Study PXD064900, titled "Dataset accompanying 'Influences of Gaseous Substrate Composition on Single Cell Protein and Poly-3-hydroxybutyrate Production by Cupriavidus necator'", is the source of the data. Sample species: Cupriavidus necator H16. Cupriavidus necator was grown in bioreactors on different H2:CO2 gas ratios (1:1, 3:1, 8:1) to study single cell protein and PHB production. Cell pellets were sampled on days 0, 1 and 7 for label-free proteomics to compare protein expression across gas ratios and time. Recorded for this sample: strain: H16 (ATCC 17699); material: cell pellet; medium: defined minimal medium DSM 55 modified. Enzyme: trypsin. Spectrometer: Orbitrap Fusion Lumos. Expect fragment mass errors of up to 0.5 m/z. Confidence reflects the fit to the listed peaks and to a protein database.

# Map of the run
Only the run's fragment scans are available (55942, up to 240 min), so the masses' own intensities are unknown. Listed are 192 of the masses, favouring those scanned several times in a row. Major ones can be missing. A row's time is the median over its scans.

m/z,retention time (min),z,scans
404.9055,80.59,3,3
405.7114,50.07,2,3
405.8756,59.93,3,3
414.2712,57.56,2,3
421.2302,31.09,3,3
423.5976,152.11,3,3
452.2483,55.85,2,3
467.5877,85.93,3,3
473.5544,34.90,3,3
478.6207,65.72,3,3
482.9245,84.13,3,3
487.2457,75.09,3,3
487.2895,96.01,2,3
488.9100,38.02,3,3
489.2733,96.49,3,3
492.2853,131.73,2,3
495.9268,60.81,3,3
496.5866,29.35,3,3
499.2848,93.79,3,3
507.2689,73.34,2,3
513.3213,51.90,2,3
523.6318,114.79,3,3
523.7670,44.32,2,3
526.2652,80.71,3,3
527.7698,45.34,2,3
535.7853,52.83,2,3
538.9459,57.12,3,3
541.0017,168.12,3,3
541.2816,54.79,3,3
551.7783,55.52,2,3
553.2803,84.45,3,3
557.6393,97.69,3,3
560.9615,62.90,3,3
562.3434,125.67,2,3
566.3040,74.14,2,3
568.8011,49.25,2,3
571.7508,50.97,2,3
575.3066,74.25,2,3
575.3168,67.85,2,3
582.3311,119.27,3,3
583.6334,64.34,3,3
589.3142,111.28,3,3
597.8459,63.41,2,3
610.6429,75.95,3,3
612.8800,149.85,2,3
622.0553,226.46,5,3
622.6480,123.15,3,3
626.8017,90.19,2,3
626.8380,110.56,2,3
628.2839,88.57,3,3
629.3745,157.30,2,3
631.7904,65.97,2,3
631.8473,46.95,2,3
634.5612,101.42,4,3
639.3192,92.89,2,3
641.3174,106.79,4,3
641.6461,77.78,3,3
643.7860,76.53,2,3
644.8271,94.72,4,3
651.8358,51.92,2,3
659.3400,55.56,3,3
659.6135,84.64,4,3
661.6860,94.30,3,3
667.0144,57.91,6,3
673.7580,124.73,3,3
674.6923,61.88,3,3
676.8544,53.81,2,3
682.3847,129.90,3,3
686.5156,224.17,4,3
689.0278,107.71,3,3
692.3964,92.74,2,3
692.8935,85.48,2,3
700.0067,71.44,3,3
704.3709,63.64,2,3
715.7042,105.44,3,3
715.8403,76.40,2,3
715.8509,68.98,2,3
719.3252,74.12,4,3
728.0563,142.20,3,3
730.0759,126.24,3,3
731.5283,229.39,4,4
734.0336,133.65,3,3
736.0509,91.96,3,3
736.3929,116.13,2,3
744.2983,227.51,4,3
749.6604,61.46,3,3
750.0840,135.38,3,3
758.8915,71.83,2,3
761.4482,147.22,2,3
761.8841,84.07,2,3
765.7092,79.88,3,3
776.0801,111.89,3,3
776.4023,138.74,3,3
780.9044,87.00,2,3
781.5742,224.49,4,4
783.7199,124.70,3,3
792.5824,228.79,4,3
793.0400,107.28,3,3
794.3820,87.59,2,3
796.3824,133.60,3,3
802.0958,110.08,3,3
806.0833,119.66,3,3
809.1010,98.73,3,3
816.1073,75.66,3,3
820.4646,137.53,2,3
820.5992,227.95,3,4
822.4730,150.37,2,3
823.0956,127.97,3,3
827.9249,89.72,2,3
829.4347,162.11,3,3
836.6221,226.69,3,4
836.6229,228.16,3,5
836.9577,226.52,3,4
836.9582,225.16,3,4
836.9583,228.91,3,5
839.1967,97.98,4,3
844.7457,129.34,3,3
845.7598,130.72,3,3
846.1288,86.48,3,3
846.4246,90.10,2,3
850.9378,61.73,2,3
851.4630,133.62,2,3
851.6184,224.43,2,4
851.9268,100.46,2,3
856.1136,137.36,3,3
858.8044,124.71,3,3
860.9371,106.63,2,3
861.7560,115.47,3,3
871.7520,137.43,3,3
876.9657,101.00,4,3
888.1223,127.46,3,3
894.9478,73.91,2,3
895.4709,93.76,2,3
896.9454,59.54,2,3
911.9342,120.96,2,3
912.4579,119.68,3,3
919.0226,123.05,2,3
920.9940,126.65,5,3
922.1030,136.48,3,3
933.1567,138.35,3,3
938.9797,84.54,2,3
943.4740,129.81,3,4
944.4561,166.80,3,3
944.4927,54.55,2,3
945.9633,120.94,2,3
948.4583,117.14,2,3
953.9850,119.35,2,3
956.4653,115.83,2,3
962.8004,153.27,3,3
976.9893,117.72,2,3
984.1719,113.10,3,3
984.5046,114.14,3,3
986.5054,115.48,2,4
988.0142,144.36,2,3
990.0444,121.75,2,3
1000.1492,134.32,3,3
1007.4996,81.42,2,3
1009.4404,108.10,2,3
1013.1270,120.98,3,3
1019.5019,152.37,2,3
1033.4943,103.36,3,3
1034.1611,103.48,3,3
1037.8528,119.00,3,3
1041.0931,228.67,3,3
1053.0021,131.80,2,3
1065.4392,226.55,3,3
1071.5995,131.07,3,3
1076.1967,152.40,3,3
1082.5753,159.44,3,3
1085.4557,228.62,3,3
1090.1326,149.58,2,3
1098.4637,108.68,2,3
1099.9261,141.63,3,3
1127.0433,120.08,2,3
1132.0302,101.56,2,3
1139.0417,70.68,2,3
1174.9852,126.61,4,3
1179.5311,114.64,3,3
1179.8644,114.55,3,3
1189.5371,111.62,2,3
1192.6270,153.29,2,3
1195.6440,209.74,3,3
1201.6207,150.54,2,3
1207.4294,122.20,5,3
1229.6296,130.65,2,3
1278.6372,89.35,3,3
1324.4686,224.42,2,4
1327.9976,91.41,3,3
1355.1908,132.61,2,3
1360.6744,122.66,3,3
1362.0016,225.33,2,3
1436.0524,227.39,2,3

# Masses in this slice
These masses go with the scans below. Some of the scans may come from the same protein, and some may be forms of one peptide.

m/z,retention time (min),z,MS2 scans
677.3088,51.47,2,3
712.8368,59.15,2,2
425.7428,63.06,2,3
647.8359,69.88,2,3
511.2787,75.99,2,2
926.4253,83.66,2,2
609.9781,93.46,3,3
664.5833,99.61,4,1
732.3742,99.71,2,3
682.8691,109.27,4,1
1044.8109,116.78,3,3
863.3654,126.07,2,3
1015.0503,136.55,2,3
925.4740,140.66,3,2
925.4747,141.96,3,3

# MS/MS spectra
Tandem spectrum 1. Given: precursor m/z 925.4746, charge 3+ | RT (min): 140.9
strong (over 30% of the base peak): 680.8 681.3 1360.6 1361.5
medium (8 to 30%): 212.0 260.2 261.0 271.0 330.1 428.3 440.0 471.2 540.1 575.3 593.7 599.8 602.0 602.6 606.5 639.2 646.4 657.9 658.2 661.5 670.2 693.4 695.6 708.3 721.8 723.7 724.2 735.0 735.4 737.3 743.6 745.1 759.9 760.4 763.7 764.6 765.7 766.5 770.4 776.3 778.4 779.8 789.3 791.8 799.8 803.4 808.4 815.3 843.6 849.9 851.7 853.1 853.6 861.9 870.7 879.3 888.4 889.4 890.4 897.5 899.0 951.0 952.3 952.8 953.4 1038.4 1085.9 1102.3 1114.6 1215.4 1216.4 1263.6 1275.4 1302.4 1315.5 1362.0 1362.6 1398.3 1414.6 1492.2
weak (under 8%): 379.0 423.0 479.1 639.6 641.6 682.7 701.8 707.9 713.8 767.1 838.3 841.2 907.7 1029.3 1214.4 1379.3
Ranking:
1. LM(ox)EGLSEPTNNLVPPTLFGYNPNLK (prob. 90%)
Assignments:
mz,ion
260.2,y2
471.2,y4
952.3,y8
1263.6,y11
1360.6,y12
680.8,y12++
261.0,b2
776.3,b7
1315.5,b12
658.2,b12++
1414.6,b13
708.3,b13++
1361.5,y12 isotope

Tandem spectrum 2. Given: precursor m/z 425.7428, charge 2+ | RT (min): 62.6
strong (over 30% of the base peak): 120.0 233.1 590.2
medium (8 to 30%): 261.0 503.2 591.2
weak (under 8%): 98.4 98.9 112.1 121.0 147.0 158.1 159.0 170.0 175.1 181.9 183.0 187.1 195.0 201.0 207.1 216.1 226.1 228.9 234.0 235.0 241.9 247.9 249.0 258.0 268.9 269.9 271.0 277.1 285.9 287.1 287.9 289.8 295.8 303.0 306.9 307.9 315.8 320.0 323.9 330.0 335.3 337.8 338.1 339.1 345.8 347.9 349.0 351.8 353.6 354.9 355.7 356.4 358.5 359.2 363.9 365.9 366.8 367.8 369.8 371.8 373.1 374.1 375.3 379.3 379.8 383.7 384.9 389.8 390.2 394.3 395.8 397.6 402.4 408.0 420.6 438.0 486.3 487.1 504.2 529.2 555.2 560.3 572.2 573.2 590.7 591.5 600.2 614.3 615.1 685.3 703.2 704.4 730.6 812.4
Ranking:
1. FISLSQR (prob. 99%)
Assignments:
mz,ion
175.1,y1
303.0,y2
390.2,y3
503.2,y4
590.2,y5
261.0,b2
373.1,y3-NH3
572.2,y5-H2O
685.3,y6-H2O
330.0,b3-H2O
233.1,a2
374.1,y3-NH3 isotope
504.2,y4 isotope

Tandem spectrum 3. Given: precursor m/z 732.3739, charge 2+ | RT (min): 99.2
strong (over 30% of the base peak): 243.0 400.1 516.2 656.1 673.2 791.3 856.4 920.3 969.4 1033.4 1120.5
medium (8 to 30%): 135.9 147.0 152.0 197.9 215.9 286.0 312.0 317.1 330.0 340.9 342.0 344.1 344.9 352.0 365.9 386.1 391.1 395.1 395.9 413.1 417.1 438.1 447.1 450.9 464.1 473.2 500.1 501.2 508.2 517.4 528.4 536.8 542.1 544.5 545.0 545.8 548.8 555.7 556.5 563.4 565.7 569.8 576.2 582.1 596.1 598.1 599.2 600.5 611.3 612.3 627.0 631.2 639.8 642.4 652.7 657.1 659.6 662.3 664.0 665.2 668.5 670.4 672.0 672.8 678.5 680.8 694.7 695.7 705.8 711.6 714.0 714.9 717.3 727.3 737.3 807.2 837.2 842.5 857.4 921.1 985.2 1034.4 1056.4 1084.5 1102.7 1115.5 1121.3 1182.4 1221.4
Ranking:
1. AGNTSLEEVVM(ox)AVK (prob. 99%)
Assignments:
mz,ion
147.0,y1
317.1,y3
464.1,y4
563.4,y5
662.3,y6
791.3,y7
920.3,y8
1033.4,y9
1120.5,y10
1221.4,y11
611.3,y11++
243.0,b3
344.1,b4
673.2,b7
413.1,b5-H2O
516.2,a6
921.1,y8 isotope
1034.4,y9 isotope

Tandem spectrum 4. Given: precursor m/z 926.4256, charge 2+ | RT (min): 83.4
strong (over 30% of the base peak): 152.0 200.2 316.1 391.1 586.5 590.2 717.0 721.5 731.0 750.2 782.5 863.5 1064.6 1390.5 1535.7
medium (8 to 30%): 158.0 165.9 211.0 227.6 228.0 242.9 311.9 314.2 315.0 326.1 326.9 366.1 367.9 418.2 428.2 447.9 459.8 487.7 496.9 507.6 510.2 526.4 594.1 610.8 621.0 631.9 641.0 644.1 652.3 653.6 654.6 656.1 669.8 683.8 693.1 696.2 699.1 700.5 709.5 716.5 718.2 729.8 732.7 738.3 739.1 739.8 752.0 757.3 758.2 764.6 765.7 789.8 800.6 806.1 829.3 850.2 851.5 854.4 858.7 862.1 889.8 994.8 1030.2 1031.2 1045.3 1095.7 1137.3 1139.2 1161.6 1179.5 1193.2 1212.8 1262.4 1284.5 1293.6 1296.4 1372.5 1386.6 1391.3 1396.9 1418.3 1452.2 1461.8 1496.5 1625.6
Ranking:
1. NLYAPNDPLDSM(ox)SAAEK (prob. 99%)
Assignments:
mz,ion
418.2,y4
652.3,y6
854.4,y8
1064.6,y10
1179.5,y11
590.2,y11++
1293.6,y12
1390.5,y13
1461.8,y14
228.0,b2
391.1,b3
211.0,b2-NH3
200.2,a2

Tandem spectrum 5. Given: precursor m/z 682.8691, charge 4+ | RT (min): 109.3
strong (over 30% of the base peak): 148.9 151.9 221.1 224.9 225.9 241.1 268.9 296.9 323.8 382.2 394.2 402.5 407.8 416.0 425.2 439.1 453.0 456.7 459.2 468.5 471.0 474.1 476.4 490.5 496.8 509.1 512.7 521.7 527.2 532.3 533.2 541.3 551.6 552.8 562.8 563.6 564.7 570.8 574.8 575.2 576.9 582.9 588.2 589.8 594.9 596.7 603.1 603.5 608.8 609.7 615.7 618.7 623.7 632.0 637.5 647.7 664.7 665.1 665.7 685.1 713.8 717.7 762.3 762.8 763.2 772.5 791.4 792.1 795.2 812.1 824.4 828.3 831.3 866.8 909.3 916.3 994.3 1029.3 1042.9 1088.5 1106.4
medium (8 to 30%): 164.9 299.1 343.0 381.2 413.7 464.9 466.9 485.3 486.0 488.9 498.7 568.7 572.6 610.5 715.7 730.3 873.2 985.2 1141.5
Ranking:
1. TGGAGASGISSFIVPADTPGISLGKPDKK (prob. 90%)
Assignments:
mz,ion
762.8,y15++
812.1,y16++
1106.4,b13
603.5,b14++
1029.3,y20++ or b23++

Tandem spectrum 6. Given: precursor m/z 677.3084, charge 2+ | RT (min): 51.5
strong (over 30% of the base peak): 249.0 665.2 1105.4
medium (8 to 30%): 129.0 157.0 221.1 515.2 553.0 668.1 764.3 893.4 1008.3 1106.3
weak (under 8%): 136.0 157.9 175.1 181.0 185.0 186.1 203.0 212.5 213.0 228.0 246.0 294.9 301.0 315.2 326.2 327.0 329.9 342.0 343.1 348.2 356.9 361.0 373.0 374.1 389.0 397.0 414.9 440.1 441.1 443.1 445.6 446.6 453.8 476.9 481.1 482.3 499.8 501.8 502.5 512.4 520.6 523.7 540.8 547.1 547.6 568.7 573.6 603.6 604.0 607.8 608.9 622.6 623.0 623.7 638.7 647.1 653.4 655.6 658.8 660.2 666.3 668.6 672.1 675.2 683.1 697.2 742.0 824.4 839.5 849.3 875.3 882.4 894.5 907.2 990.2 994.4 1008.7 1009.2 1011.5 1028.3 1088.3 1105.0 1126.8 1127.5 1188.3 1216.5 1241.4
Ranking:
1. M(ox)TPDEVYQQAR (prob. 99%)
Assignments:
mz,ion
175.1,y1
246.0,y2
665.2,y5
764.3,y6
893.4,y7
1008.3,y8
1105.4,y9
553.0,y9++
249.0,b2
157.0,y1-H2O
875.3,y7-H2O
443.1,b4-H2O
221.1,a2
668.1,precursor-H2O++
136.0,imm Y
666.3,y5 isotope
894.5,y7 isotope
1106.3,y9 isotope

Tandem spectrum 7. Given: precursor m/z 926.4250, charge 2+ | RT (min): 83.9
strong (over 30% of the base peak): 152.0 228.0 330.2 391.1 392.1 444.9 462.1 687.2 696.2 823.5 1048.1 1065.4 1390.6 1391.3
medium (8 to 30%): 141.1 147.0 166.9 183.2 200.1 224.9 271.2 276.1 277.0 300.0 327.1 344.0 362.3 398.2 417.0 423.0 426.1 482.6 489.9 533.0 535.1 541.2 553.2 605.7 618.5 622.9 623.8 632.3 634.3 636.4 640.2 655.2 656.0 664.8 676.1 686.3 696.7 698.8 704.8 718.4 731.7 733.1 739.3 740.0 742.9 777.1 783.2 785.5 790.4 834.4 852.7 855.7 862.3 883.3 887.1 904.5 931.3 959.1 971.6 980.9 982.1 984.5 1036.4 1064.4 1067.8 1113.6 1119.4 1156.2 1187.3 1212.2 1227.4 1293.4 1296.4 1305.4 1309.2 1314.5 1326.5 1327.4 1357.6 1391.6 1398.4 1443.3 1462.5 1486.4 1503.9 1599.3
The same precursor as scan 4. Recurring here: scan 4's b2, b3, y10, y12 and y13.
Ranking:
1. NLYAPNDPLDSM(ox)SAAEK (prob. 99%)
Assignments:
mz,ion
147.0,y1
276.1,y2
739.3,y7
1064.4,y10
1293.4,y12
1390.6,y13
696.2,y13++
228.0,b2
391.1,b3
462.1,b4
1113.6,b10
541.2,b5-H2O
655.2,b6-H2O
200.1,a2

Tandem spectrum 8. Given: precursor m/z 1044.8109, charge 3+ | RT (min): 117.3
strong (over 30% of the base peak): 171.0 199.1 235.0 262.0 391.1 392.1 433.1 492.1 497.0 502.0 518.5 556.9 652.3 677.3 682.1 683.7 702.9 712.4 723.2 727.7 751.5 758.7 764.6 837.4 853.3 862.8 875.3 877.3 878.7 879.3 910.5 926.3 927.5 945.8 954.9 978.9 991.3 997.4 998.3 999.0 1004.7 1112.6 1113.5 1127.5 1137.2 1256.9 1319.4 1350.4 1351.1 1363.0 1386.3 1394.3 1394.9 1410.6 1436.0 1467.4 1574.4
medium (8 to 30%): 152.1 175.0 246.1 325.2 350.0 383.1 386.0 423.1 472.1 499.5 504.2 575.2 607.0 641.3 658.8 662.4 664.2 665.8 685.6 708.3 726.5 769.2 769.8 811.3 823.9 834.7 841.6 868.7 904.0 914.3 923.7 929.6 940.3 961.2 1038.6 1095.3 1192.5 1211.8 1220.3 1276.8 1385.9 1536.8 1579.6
Ranking:
1. VVFSM(ox)DGQEQSGEGEGNGPVDATLHAIESR (prob. 99%)
Assignments:
mz,ion
175.0,y1
262.0,y2
391.1,y3
504.2,y4
575.2,y5
712.4,y6
997.4,y9
499.5,y9++
1112.6,y10
556.9,y10++
1536.8,y15
769.2,y15++
954.9,y19++
998.3,y20++
1276.8,y25++
1350.4,y26++
1394.3,y27++
978.9,y28+++
199.1,b2
433.1,b4
1410.6,b13
961.2,b19++
1436.0,b28++
904.0,b18-H2O++
171.0,a2
926.3,y8 or y18++
1467.4,b14 or y28++

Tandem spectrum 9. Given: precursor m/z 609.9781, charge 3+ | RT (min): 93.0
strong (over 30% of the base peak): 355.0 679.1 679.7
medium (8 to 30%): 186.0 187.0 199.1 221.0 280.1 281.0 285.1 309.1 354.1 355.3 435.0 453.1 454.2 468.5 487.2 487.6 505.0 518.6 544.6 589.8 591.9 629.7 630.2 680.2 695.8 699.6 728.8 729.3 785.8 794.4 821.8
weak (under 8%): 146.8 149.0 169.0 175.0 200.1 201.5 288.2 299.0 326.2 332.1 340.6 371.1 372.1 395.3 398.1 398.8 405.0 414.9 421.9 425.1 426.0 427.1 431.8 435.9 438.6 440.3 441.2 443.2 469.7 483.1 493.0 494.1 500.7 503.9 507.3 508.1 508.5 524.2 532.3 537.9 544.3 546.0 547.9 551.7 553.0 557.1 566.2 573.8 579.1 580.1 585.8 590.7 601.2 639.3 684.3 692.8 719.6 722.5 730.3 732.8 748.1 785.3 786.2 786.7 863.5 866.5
Ranking:
1. EGANVVVADLREEAAER (prob. 99%)
Assignments:
mz,ion
175.0,y1
487.2,y8++
544.6,y9++
629.7,y11++
679.7,y12++
728.8,y13++
821.8,y15++
187.0,b2
354.1,b4-H2O
453.1,b5-H2O

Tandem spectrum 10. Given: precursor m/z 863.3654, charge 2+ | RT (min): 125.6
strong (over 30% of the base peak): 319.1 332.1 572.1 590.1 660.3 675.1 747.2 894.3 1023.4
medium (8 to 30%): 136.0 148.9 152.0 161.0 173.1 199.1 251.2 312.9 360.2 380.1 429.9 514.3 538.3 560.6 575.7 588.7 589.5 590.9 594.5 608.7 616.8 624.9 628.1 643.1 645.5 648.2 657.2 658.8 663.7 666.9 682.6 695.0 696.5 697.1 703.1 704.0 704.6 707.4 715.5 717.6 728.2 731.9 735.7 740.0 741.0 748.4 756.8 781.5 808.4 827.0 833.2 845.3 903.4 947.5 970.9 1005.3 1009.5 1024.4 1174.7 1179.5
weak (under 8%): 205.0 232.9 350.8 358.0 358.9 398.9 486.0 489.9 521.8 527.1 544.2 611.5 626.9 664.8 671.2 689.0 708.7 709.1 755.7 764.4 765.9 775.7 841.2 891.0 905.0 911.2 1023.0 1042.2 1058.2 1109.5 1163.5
Ranking:
1. (pyro)-QFTDDIEFSPEDGSR (prob. 99%)
Assignments:
mz,ion
319.1,y3
660.3,y6
747.2,y7
894.3,y8
1023.4,y9
360.2,b3
590.1,b5
703.1,b6
1163.5,b10
572.1,b5-H2O
332.1,a3
675.1,a6 or y12-H2O++
704.0,b6 isotope
1024.4,y9 isotope

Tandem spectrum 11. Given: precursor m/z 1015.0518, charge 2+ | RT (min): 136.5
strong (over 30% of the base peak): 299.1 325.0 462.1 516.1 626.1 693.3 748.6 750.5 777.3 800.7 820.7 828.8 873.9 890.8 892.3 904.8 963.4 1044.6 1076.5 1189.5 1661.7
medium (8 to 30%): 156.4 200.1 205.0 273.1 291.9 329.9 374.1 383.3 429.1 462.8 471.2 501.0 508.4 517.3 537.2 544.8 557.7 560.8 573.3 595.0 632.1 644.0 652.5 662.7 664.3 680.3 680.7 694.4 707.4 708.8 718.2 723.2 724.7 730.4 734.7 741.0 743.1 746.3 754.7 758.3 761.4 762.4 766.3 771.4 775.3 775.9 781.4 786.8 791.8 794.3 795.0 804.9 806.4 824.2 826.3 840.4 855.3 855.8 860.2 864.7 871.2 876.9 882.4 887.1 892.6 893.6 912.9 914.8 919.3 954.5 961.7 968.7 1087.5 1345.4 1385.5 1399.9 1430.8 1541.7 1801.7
Ranking:
1. NLATAQQLLLAPYGLDEAK (prob. 99%)
Assignments:
mz,ion
462.1,y4
632.1,y6
892.3,y8
963.4,y9
1076.5,y10
1189.5,y11
1430.8,y13
1801.7,y17
299.1,b3
471.2,b5
840.4,b8
1541.7,y14-NH3
200.1,a2 or y2-H2O

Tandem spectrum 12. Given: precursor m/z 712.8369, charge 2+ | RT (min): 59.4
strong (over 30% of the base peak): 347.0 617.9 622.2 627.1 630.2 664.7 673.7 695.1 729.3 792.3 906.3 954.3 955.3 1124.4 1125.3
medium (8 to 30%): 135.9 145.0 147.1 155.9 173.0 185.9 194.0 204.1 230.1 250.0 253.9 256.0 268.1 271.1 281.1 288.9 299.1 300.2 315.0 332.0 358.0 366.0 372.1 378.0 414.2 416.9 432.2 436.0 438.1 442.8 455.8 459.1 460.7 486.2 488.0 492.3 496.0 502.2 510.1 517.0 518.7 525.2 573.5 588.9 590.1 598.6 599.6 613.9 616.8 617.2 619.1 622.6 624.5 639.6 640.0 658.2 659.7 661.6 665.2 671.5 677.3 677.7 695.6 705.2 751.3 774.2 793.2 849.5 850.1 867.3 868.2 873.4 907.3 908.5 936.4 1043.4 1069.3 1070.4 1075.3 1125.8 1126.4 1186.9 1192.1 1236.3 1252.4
Ranking:
1. ATQGLSSDDFAQGK (prob. 99%)
Assignments:
mz,ion
147.1,y1
204.1,y2
332.0,y3
665.2,y6
867.3,y8
954.3,y9
1124.4,y11
1252.4,y12
677.3,y13++
173.0,b2
358.0,b4
1075.3,b11-H2O
145.0,a2
627.1,y12++ or b7-H2O

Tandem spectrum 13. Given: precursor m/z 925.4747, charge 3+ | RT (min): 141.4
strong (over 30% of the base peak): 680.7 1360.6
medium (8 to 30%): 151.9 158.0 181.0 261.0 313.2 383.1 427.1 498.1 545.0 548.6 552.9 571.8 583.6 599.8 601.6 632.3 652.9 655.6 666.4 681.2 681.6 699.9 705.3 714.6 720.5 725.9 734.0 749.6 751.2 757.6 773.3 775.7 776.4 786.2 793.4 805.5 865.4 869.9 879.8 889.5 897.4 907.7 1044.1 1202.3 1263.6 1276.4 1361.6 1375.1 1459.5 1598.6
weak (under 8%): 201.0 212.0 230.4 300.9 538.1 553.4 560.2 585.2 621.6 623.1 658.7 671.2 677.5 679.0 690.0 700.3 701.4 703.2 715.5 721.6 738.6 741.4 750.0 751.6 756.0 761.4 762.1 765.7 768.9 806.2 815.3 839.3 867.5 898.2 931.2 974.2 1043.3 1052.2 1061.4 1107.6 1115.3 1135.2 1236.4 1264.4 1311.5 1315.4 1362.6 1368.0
The same precursor as scan 1. The peaks in common include that scan's b2, b7, b12, y11, y12 and y12++.
Ranking:
1. LM(ox)EGLSEPTNNLVPPTLFGYNPNLK (prob. 90%)
Assignments:
mz,ion
585.2,y5
1263.6,y11
632.3,y11++
1360.6,y12
680.7,y12++
1459.5,y13
261.0,b2
560.2,b5
776.4,b7
974.2,b9
1202.3,b11
1315.4,b12
1361.6,y12 isotope

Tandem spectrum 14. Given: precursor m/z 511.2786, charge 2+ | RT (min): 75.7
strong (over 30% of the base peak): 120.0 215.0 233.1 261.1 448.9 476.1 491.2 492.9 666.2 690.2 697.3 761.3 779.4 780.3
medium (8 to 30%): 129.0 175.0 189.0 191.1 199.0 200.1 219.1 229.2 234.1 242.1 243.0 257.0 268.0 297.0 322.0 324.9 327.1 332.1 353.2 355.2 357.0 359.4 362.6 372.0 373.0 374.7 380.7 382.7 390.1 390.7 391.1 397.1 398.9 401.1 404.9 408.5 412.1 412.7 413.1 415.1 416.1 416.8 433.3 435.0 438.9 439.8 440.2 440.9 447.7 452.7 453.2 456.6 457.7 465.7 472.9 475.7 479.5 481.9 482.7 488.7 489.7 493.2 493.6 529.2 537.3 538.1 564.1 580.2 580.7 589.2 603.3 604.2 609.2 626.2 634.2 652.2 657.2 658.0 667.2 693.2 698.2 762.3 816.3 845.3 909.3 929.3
Ranking:
1. FLATIPM(ox)GR (prob. 98%)
Assignments:
mz,ion
175.0,y1
476.1,y4
589.2,y5
690.2,y6
761.3,y7
261.1,b2
332.1,b3
233.1,a2
762.3,y7 isotope

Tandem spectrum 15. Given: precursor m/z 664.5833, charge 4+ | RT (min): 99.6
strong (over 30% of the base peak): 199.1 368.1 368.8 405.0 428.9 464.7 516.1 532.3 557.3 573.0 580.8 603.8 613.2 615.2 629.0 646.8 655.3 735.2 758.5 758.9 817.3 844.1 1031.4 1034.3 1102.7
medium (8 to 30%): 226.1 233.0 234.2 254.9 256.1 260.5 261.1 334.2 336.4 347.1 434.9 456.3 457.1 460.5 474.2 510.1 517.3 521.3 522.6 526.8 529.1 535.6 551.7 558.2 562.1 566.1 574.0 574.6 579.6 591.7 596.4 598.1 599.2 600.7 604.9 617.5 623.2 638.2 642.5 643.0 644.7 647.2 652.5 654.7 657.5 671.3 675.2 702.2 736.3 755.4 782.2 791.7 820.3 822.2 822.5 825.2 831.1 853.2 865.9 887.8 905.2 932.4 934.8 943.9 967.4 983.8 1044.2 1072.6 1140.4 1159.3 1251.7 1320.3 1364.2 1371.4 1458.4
Ranking:
1. SDKLIIFDTTLRDGEQSPGASM(ox)TR via the M+1 peak (prob. 85%)
2. none of these (prob. 15%)
Assignments:
mz,ion
510.1,y4
638.2,y6
735.2,y7
368.1,y7++
822.2,y8
613.2,y17+++
557.3,b5
817.3,b7
932.4,b8
702.2,b12++
558.2,b5 isotope
736.3,y7 isotope

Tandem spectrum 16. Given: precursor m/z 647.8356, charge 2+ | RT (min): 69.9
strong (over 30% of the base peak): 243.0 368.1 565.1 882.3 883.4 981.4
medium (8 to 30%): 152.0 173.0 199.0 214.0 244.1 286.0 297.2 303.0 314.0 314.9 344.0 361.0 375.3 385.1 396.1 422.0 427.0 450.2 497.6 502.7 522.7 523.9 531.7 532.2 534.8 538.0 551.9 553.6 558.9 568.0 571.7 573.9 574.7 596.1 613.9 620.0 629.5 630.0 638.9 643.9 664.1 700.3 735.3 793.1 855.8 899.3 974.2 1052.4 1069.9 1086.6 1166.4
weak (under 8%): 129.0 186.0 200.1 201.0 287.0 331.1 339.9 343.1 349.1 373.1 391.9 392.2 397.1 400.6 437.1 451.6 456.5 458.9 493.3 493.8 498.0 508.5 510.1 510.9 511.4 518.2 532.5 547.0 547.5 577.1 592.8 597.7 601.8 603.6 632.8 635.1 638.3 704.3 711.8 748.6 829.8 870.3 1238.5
Ranking:
1. AGNAVFAVTDTTK (prob. 99%)
Assignments:
mz,ion
349.1,y3
565.1,y5
664.1,y6
735.3,y7
368.1,y7++
882.3,y8
981.4,y9
1052.4,y10
1166.4,y11
243.0,b3
314.0,b4
331.1,y3-H2O
396.1,b5-NH3
286.0,a4
385.1,a5
532.2,a6
638.9,precursor-H2O++
397.1,b5-NH3 isotope
883.4,y8 isotope

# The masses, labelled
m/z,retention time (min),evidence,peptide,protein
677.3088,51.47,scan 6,M(ox)TPDEVYQQAR,leuA
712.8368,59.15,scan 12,ATQGLSSDDFAQGK,ABC transporter substrate-binding protein (Q0K6J9)
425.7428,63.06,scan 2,FISLSQR,leuA
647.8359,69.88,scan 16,AGNAVFAVTDTTK,alaS
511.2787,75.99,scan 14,FLATIPM(ox)GR,SDR family oxidoreductase (Q0KDN0)
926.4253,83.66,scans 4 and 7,NLYAPNDPLDSM(ox)SAAEK,tldD
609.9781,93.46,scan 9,EGANVVVADLREEAAER,SDR family oxidoreductase (Q0KDN0)
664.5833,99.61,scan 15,SDKLIIFDTTLRDGEQSPGASM(ox)TR via the M+1 peak,leuA
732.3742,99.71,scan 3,AGNTSLEEVVM(ox)AVK,leuA
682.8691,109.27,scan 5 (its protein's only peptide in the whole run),TGGAGASGISSFIVPADTPGISLGKPDKK,Acyl-CoA dehydrogenase (Q0JY37) (rests on one peptide)
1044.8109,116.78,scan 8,VVFSM(ox)DGQEQSGEGEGNGPVDATLHAIESR,leuA
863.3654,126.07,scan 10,(pyro)-QFTDDIEFSPEDGSR,leuA
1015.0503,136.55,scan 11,NLATAQQLLLAPYGLDEAK,tldD
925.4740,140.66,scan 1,LM(ox)EGLSEPTNNLVPPTLFGYNPNLK,ABC transporter substrate-binding protein (Q0K6J9)
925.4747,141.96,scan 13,LM(ox)EGLSEPTNNLVPPTLFGYNPNLK,ABC transporter substrate-binding protein (Q0K6J9)

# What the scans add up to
- Scans 1, 12 and 13: 2 peptides of ABC transporter substrate-binding protein (H16_A3298, Q0K6J9). These scans cover residues 170-183 and 320-344 of its 528 residues.
- Scans 2, 3, 6, 8, 10 and 15: 6 peptides of 2-isopropylmalate synthase (leuA, Q0KCT8). These scans cover residues 2-25, 113-123, 131-145, 237-250, 395-401 and 412-441 of its 513 residues.
- Scans 4, 7 and 11: 2 peptides of Metalloprotease TldD (tldD, Q0KCK6). These scans cover residues 10-28 and 128-144 of its 486 residues.
- Scans 9 and 14: 2 peptides of SDR family oxidoreductase (H16_A0743, Q0KDN0). These scans cover residues 28-44 and 209-217 of its 252 residues.